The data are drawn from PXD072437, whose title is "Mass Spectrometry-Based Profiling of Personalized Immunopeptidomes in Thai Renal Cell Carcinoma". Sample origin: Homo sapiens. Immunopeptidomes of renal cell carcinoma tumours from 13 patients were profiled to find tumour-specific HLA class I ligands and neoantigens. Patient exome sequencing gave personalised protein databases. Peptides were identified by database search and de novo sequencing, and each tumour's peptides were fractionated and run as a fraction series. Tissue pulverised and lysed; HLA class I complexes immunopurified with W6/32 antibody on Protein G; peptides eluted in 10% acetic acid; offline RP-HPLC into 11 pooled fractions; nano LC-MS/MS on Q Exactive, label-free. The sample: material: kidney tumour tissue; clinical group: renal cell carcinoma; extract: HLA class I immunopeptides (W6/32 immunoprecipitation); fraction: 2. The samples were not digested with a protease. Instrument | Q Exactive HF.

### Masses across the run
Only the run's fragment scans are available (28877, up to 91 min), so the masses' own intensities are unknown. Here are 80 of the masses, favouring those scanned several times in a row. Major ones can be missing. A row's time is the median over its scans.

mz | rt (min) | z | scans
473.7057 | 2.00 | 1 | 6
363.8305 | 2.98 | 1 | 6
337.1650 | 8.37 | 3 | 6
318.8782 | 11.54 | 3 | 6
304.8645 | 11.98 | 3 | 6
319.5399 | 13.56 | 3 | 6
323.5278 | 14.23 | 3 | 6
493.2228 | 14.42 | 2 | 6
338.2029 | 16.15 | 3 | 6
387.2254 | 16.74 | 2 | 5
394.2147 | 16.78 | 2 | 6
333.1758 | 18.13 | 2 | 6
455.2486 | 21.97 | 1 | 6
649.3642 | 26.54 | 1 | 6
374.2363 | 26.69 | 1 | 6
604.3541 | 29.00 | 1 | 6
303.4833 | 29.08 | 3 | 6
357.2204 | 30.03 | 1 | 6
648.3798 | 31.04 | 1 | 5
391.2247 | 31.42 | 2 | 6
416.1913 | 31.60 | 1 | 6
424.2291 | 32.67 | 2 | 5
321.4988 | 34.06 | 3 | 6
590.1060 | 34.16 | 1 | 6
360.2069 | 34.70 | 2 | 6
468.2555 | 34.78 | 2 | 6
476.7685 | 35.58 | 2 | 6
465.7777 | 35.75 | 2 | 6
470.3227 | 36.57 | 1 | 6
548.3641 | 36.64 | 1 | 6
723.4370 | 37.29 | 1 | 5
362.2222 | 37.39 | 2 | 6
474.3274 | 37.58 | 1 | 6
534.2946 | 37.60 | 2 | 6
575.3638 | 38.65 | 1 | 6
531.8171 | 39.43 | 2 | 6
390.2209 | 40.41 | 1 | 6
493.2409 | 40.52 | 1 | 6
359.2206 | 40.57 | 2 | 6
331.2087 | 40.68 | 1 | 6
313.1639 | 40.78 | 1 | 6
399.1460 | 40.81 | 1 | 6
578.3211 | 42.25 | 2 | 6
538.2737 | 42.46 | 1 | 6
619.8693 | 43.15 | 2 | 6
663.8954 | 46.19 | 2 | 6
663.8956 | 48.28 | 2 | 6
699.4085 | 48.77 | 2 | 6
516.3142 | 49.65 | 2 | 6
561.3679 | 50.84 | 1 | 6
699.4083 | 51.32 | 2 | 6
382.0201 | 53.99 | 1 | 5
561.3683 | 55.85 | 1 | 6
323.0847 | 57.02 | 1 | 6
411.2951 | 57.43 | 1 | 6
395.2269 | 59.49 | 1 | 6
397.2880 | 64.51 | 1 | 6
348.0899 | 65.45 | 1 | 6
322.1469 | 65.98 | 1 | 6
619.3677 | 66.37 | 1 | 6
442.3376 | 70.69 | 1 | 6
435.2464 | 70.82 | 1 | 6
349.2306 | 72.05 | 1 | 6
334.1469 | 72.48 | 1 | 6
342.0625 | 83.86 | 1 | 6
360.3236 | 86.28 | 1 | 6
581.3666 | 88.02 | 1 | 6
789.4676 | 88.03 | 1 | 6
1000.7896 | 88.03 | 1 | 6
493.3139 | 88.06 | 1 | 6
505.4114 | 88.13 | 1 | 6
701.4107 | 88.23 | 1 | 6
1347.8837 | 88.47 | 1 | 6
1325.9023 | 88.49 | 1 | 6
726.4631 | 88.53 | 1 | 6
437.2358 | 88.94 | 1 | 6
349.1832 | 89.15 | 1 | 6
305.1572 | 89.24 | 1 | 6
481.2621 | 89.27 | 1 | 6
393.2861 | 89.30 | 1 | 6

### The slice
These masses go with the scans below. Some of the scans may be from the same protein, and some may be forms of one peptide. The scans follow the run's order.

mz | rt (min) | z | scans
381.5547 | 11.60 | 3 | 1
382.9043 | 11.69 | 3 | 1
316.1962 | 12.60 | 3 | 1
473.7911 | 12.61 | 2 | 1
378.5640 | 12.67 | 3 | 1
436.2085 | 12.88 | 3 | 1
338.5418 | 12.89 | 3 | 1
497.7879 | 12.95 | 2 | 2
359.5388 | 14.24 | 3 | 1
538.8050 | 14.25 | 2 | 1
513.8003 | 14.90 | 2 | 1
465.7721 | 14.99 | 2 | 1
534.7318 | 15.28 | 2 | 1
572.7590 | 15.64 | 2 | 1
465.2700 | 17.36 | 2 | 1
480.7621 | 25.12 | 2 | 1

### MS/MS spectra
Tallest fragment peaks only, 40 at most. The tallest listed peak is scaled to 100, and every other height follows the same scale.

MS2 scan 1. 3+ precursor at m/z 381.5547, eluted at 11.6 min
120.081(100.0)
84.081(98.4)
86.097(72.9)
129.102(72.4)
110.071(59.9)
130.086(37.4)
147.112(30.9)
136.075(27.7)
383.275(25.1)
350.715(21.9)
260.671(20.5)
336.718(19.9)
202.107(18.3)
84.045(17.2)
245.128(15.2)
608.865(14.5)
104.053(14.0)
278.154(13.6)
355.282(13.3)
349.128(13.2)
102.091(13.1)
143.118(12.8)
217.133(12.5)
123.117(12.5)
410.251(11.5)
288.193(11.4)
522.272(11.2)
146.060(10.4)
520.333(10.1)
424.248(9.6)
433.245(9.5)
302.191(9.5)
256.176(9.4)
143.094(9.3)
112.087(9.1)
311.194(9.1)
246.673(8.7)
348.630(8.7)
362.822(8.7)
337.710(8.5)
Proposed sequence: RIIHTPFMK [0.98]
From: Short transient receptor potential channel 1 (TRPC1, P48995)
Fragment matches: immonium K-NH3 (84.081) | immonium L/I (86.097) | immonium M (104.053) | immonium H (110.071) | immonium R-NH3 (112.087) | immonium F (120.081) | y1-H2O (129.102) | y1-NH3 (130.086) | y1 (147.112) | int. PF-CO (217.133) | int. PF (245.128) | b4²⁺ (260.671) | y2 (278.154) | b5-H2O²⁺ (302.191) | b5²⁺ (311.194) | b6-H2O²⁺ (350.715) | a3 (355.282) | b3 (383.275) | b7-H2O²⁺ (424.248) | b4 (520.333) | y4 (522.272)

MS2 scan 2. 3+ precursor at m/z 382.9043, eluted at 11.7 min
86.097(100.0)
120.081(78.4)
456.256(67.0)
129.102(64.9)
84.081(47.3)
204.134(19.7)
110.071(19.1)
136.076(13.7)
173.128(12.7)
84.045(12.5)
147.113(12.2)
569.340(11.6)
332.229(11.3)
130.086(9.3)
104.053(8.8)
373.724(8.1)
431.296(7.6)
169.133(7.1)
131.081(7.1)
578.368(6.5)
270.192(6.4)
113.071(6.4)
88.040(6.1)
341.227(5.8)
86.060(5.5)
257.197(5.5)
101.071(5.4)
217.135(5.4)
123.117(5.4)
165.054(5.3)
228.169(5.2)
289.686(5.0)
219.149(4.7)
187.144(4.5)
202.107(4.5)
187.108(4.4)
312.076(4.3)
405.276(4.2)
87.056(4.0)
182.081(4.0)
Proposed sequence: RIADIFVKKG [0.99]
From: FYVE, RhoGEF and PH domain-containing protein 6 (FGD6, Q6ZV73)
Fragment matches: immonium K-NH3 (84.081) | immonium L/I (86.097) | immonium D (88.040) | immonium F (120.081) | y2-NH3 (187.108) | y2 (204.134) | int. VK (228.169) | int. KK (257.197) | b2 (270.192) | y5²⁺ (289.686) | y3 (332.229) | b3 (341.227) | y4 (431.296) | b4 (456.256) | b5 (569.340) | y5 (578.368)

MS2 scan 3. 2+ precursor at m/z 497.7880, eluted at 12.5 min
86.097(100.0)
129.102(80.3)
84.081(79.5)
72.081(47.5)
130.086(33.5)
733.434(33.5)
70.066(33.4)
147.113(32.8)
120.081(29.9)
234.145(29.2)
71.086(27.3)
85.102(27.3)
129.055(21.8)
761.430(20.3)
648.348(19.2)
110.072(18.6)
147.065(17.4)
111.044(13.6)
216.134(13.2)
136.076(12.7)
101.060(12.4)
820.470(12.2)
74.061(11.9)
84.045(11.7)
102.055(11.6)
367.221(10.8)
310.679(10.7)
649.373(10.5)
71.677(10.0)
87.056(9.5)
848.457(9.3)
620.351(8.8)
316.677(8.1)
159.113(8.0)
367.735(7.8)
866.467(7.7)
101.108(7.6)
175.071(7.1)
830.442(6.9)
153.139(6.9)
Proposed sequence: SSIRGFLSK [0.99]
From: E3 ubiquitin-protein ligase RNF213 (RNF213, Q63HN8)
Fragment matches: immonium K-NH3 (84.081) | immonium L/I (86.097) | immonium K (101.108) | immonium F (120.081) | y1-H2O (129.102) | y1-NH3 (130.086) | y1 (147.113) | b2 (175.071) | y2-H2O (216.134) | y2 (234.145) | a6 (620.351) | b6 (648.348) | a7 (733.434) | b7 (761.430) | a8 (820.470) | b8 (848.457)

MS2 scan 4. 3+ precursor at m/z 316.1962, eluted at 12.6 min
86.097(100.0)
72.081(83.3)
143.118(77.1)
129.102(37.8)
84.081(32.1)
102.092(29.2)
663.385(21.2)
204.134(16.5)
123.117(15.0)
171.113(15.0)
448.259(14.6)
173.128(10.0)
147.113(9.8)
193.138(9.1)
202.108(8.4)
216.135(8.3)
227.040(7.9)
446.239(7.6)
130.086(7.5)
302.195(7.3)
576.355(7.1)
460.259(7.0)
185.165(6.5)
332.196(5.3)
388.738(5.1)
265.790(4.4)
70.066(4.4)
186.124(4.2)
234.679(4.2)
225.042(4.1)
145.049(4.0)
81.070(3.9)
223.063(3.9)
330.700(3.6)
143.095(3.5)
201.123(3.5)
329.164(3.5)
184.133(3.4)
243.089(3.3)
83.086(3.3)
Proposed sequence: AVLSKMLGK [0.99]
From: Transcription factor SOX-18 (SOX18, P35713)
Fragment matches: immonium V (72.081) | immonium K-NH3 (84.081) | immonium L/I (86.097) | y1-H2O (129.102) | y1-NH3 (130.086) | a2 (143.118) | y1 (147.113) | b2 (171.113) | int. LS-CO (173.128) | y2-H2O (186.124) | int. LS (201.123) | y2 (204.134) | int. SK (216.135) | y6²⁺ (332.196) | y7²⁺ (388.738) | y4 (448.259) | int. LSKM (460.259) | y5 (576.355) | y6 (663.385)

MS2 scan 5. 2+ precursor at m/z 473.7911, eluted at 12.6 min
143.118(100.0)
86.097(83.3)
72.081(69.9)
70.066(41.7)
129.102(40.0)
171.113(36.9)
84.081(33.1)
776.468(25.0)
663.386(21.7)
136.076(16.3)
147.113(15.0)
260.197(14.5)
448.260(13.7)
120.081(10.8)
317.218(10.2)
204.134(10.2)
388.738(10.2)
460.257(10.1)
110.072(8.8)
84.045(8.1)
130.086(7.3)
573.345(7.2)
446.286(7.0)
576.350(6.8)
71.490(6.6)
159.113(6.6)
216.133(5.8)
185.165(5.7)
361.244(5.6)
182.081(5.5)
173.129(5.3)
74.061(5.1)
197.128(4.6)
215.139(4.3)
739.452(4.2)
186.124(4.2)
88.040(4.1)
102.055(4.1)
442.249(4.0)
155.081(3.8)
Same neutral mass as scan 4, at another charge and at about the same time. Shared peaks include that scan's b2, y1, y2, y4, y5, y6 and y7²⁺.
Proposed sequence: AVLSKMLGK [0.99]
From: Transcription factor SOX-18 (SOX18, P35713)
Fragment matches: immonium V (72.081) | immonium K-NH3 (84.081) | immonium L/I (86.097) | y1-H2O (129.102) | y1-NH3 (130.086) | a2 (143.118) | y1 (147.113) | b2 (171.113) | y2-H2O (186.124) | y2 (204.134) | int. SK (216.133) | y3 (317.218) | y7²⁺ (388.738) | y4 (448.260) | int. LSKM (460.257) | y5 (576.350) | y6 (663.386) | y7 (776.468)

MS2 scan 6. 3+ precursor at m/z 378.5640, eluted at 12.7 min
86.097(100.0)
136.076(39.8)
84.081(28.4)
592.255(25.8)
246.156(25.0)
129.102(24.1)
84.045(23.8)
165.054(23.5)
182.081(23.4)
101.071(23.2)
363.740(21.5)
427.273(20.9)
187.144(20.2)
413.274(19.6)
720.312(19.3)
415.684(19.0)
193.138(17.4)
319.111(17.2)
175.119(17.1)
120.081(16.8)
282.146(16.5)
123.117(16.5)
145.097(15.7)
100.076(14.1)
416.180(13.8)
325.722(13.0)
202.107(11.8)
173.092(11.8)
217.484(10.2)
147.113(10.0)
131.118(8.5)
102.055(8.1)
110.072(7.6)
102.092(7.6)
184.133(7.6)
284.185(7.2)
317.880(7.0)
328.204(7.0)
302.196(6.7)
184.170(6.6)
Proposed sequence: RRLQTVVVY [0.90]
From: Cell cycle and apoptosis regulator protein 2 (CCAR2, Q8N163)
Fragment matches: immonium Q-NH3 (84.045) | immonium L/I (86.097) | immonium Q (101.071) | immonium Y (136.076) | y1 (182.081) | b5²⁺ (328.204) | b7²⁺ (427.273)

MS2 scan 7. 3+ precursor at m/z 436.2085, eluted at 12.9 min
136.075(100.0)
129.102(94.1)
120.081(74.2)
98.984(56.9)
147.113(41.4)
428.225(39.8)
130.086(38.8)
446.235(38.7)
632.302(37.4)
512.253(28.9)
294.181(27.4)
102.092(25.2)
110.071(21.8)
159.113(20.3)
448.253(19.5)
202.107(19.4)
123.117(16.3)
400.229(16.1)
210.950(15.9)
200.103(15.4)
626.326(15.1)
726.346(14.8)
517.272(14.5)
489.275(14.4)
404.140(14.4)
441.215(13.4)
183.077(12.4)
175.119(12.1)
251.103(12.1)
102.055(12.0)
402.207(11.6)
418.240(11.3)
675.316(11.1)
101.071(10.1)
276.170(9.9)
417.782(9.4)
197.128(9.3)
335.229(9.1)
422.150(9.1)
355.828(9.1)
Proposed sequence: RTSTADYAM(ox)FK [0.99]
From: Fibrinogen gamma chain (FGG, P02679)
Fragment matches: immonium F (120.081) | y1-H2O (129.102) | y1-NH3 (130.086) | immonium Y (136.075) | y1 (147.113) | y2-H2O (276.170) | y2 (294.181) | a4 (418.240) | b4-H2O (428.225) | y3 (441.215) | b4 (446.235) | y4-CH4SO (448.253) | a5 (489.275) | y4 (512.253) | b5 (517.272) | b6 (632.302) | y5 (675.316) | y6-CH4SO (726.346)

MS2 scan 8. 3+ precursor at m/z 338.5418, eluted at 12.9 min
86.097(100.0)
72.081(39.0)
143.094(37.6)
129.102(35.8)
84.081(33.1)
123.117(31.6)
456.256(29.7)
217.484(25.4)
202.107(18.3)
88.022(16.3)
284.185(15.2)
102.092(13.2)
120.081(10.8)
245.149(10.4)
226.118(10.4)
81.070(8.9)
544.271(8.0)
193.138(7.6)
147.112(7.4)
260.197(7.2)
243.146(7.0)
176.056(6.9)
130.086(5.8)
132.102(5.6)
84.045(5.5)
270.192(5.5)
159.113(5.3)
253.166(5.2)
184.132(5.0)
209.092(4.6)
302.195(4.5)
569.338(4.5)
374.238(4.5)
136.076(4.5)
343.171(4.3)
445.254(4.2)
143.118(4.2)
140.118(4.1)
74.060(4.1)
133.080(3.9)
Proposed sequence: IRADLANKL [0.99]
From: Centrosomal protein of 128 kDa (CEP128, Q6ZU80)
Fragment matches: immonium K-NH3 (84.081) | immonium L/I (86.097) | y1 (132.102) | b2-NH3 (253.166) | y2 (260.197) | b2 (270.192) | int. RAD (343.171) | y3 (374.238) | b4 (456.256) | b5 (569.338)

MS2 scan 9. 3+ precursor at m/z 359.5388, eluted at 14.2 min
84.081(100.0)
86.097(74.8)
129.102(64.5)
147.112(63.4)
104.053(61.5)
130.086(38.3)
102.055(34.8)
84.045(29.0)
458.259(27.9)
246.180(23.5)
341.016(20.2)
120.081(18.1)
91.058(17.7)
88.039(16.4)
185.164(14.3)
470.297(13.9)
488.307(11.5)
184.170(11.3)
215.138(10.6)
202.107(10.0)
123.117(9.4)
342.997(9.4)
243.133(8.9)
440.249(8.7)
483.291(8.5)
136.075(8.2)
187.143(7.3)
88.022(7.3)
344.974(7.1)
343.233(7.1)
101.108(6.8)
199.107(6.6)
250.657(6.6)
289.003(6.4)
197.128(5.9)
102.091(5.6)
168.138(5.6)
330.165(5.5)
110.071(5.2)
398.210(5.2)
Proposed sequence: KTIDMELVK [0.99]
From: Transforming growth factor beta-1 proprotein (TGFB1, P01137)
Fragment matches: immonium E-H2O (84.045) | immonium K-NH3 (84.081) | immonium L/I (86.097) | immonium D (88.039) | a1 (101.108) | immonium E (102.055) | immonium M (104.053) | y1-H2O (129.102) | y1-NH3 (130.086) | y1 (147.112) | int. TI-CO (187.143) | int. TI-H2O (197.128) | int. TI (215.138) | int. EL (243.133) | y2 (246.180) | int. TID (330.165) | b3 (343.233) | b4-H2O (440.249) | b4 (458.259) | y4-H2O (470.297) | y4 (488.307)

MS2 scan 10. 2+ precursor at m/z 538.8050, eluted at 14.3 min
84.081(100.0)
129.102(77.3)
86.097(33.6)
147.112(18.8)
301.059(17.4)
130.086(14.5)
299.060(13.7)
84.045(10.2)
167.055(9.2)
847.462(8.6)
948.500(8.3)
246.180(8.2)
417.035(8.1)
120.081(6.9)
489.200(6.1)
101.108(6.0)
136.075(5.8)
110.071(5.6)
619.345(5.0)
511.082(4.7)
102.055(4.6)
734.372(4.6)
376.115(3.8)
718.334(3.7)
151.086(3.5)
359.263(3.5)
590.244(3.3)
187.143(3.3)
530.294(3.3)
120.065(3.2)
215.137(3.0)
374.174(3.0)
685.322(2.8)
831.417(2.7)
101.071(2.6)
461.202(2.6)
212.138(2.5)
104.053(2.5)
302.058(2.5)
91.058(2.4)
Proposed sequence: KTIDMELVK [0.99]
From: Transforming growth factor beta-1 proprotein (TGFB1, P01137)
Fragment matches: immonium E-H2O (84.045) | immonium K-NH3 (84.081) | immonium L/I (86.097) | a1 (101.108) | immonium E (102.055) | immonium M (104.053) | y1-H2O (129.102) | y1-NH3 (130.086) | y1 (147.112) | b2-H2O (212.138) | y2 (246.180) | y3 (359.263) | int. MEL (374.174) | int. DME (376.115) | int. TIDM (461.202) | int. IDME (489.200) | precursor-NH3²⁺ (530.294) | y5 (619.345) | b6 (718.334) | y6 (734.372) | b7 (831.417) | y7 (847.462) | y8 (948.500)

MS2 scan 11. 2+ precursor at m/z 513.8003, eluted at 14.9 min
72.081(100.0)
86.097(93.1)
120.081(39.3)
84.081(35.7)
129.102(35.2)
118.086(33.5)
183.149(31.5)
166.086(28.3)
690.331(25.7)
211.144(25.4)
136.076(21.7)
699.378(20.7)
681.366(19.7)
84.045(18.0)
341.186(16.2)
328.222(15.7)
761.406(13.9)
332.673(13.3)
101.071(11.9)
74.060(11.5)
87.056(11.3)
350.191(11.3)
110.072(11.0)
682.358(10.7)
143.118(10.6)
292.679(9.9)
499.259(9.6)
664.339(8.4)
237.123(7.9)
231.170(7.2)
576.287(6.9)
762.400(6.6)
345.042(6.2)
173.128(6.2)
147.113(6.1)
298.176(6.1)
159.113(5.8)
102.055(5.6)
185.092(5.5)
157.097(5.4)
Proposed sequence: KQQNISPLV [0.95]
From: Tumor necrosis factor ligand superfamily member 10 (TNFSF10, P50591)
Fragment matches: immonium V (72.081) | immonium Q-NH3 (84.045) | immonium K-NH3 (84.081) | immonium L/I (86.097) | immonium N (87.056) | immonium Q (101.071) | y1 (118.086) | int. SP-CO (157.097) | int. PL-CO (183.149) | int. SP (185.092) | int. PL (211.144) | y2 (231.170) | int. ISP (298.176) | y3 (328.222) | b6-H2O²⁺ (341.186) | b6²⁺ (350.191) | b4 (499.259) | b6-H2O (681.366) | b6 (699.378)

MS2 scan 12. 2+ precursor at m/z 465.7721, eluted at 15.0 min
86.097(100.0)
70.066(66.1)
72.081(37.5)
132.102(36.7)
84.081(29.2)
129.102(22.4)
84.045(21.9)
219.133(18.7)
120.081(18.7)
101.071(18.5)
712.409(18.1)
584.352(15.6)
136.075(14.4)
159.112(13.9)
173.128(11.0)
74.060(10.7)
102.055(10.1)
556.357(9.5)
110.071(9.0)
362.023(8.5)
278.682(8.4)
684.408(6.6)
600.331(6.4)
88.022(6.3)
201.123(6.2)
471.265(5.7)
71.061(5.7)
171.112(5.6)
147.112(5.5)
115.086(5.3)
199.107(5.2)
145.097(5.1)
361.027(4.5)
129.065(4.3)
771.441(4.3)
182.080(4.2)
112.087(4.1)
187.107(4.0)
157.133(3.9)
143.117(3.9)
Proposed sequence: SVRAGLQSL [0.99]
From: Target of Myb1 membrane trafficking protein (TOM1, O60784)
Fragment matches: immonium V (72.081) | immonium Q-NH3 (84.045) | immonium L/I (86.097) | immonium Q (101.071) | immonium R-NH3 (112.087) | int. AG (129.065) | y1 (132.102) | int. GL-CO (143.117) | a2 (159.112) | int. GL (171.112) | b2 (187.107) | y2-H2O (201.123) | y2 (219.133) | b5 (471.265) | a6 (556.357) | b6 (584.352) | b7 (712.409)

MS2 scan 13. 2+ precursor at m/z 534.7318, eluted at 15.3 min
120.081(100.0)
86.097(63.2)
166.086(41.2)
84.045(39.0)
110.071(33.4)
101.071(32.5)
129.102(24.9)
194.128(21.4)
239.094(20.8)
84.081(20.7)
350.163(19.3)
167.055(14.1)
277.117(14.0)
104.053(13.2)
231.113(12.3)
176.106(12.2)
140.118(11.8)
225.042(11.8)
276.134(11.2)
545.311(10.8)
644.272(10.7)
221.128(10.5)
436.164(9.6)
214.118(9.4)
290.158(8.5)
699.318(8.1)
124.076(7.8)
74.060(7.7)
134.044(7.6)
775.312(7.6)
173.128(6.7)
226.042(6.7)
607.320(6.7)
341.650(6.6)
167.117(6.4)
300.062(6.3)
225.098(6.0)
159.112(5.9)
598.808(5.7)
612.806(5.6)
Proposed sequence: FTSHNGMQF [0.90]
From: Fibrinogen gamma chain (FGG, P02679)
Fragment matches: immonium T (74.060) | immonium Q-NH3 (84.045) | immonium Q (101.071) | immonium M (104.053) | immonium H (110.071) | immonium F (120.081) | y1 (166.086) | a2 (221.128) | b2-H2O (231.113) | y2-H2O (276.134) | y2-NH3 (277.117) | b6 (644.272) | b7 (775.312)

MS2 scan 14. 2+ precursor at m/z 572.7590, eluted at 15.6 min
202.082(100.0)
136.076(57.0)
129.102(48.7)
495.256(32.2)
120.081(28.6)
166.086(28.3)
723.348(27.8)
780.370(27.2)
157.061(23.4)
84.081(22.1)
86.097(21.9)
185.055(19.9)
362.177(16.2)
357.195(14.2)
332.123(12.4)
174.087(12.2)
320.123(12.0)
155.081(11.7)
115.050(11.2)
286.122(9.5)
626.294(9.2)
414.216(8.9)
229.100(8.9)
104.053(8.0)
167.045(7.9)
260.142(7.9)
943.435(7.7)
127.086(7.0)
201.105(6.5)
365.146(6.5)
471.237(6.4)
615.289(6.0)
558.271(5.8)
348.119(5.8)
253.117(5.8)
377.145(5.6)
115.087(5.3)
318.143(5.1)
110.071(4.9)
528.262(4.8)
Proposed sequence: SNYGPMKGGSF [0.99]
From: Heterogeneous nuclear ribonucleoprotein A3 (HNRNPA3, P51991)
Fragment matches: immonium K-NH3 (84.081) | immonium M (104.053) | int. GG (115.050) | immonium F (120.081) | int. GP-CO (127.086) | immonium Y (136.076) | int. GP (155.081) | y1 (166.086) | a2 (174.087) | b2-NH3 (185.055) | int. PM-CO (201.105) | b2 (202.082) | int. PM (229.100) | y2 (253.117) | int. MK (260.142) | int. GPM (286.122) | int. YGP (318.143) | b3-NH3 (348.119) | int. PMK (357.195) | y7²⁺ (362.177) | b3 (365.146) | int. GPMK (414.216) | int. PMKGG (471.237) | y5 (495.256) | int. PMKGGS (558.271) | y6 (626.294) | y7 (723.348) | y8 (780.370) | y9 (943.435)

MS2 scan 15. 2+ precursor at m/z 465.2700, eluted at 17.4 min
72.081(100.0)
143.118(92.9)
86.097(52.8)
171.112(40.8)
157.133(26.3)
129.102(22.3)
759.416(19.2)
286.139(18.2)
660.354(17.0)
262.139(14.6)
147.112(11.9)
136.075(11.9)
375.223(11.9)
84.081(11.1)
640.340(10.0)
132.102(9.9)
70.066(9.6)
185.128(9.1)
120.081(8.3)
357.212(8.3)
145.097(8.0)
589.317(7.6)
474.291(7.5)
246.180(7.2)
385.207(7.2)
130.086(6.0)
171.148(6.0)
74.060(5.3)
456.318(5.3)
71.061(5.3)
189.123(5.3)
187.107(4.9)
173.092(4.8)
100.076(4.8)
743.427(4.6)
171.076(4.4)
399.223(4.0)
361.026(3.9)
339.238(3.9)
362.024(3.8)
Proposed sequence: AVVADVLDK [0.99]
From: Peroxisomal multifunctional enzyme type 2 (HSD17B4, P51659)
Fragment matches: immonium V (72.081) | immonium K-NH3 (84.081) | immonium L/I (86.097) | y1-H2O (129.102) | y1-NH3 (130.086) | a2 (143.118) | y1 (147.112) | b2 (171.112) | y2 (262.139) | int. VAD (286.139) | y3-H2O (357.212) | y3 (375.223) | int. VVAD (385.207) | int. ADVL (399.223) | y4 (474.291) | y5 (589.317) | y6 (660.354) | y7 (759.416)

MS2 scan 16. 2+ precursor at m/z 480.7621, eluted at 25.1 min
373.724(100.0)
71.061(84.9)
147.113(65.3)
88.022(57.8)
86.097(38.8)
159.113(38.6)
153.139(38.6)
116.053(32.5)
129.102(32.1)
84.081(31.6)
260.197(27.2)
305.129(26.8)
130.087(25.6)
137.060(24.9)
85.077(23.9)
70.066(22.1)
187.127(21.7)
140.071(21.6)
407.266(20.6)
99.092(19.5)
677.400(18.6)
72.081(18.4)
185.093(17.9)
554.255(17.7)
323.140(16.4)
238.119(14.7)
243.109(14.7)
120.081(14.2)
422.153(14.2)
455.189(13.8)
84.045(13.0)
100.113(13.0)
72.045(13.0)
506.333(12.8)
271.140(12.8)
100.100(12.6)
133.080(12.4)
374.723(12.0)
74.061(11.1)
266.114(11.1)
Proposed sequence: (pyro)-QTAGNVFLK [0.99]
From: Ubiquitin-fold modifier 1 (UFM1, P61960)
Fragment matches: immonium V (72.081) | immonium T (74.061) | a1 (84.045) | immonium K-NH3 (84.081) | immonium L/I (86.097) | immonium F (120.081) | y1-H2O (129.102) | y1-NH3 (130.087) | y1 (147.113) | a2 (185.093) | int. AGN (243.109) | y2 (260.197) | b3-H2O (266.114) | int. GNV (271.140) | y7²⁺ (374.723) | y3 (407.266) | b5 (455.189) | y4 (506.333) | b6 (554.255) | y6 (677.400)

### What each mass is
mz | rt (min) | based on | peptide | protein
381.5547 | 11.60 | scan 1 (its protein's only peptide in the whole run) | RIIHTPFMK | TRPC1 (rests on one peptide)
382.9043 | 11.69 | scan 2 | RIADIFVKKG | FGD6
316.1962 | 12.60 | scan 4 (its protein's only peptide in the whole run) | AVLSKMLGK | SOX18 (rests on one peptide)
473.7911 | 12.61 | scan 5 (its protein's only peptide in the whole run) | AVLSKMLGK | SOX18 (rests on one peptide)
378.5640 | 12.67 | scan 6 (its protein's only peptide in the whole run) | RRLQTVVVY | CCAR2 (rests on one peptide)
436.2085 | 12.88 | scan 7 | RTSTADYAM(ox)FK | FGG
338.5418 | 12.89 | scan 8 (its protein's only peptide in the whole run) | IRADLANKL | CEP128 (rests on one peptide)
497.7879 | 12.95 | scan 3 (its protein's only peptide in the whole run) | SSIRGFLSK | RNF213 (rests on one peptide)
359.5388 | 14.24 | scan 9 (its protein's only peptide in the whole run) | KTIDMELVK | TGFB1 (rests on one peptide)
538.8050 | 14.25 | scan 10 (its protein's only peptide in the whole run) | KTIDMELVK | TGFB1 (rests on one peptide)
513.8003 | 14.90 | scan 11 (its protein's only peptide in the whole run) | KQQNISPLV | TNFSF10 (rests on one peptide)
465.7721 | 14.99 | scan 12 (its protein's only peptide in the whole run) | SVRAGLQSL | TOM1 (rests on one peptide)
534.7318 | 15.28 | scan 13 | FTSHNGMQF | FGG
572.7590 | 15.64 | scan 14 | SNYGPMKGGSF | HNRNPA3
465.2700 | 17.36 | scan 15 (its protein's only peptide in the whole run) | AVVADVLDK | HSD17B4 (rests on one peptide)
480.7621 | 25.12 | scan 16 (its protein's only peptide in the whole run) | (pyro)-QTAGNVFLK | UFM1 (rests on one peptide)

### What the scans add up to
- Scans 7 and 13: 2 peptides of Fibrinogen gamma chain (FGG, P02679). These scans cover residues 282-292 and 330-338 of its 453 residues.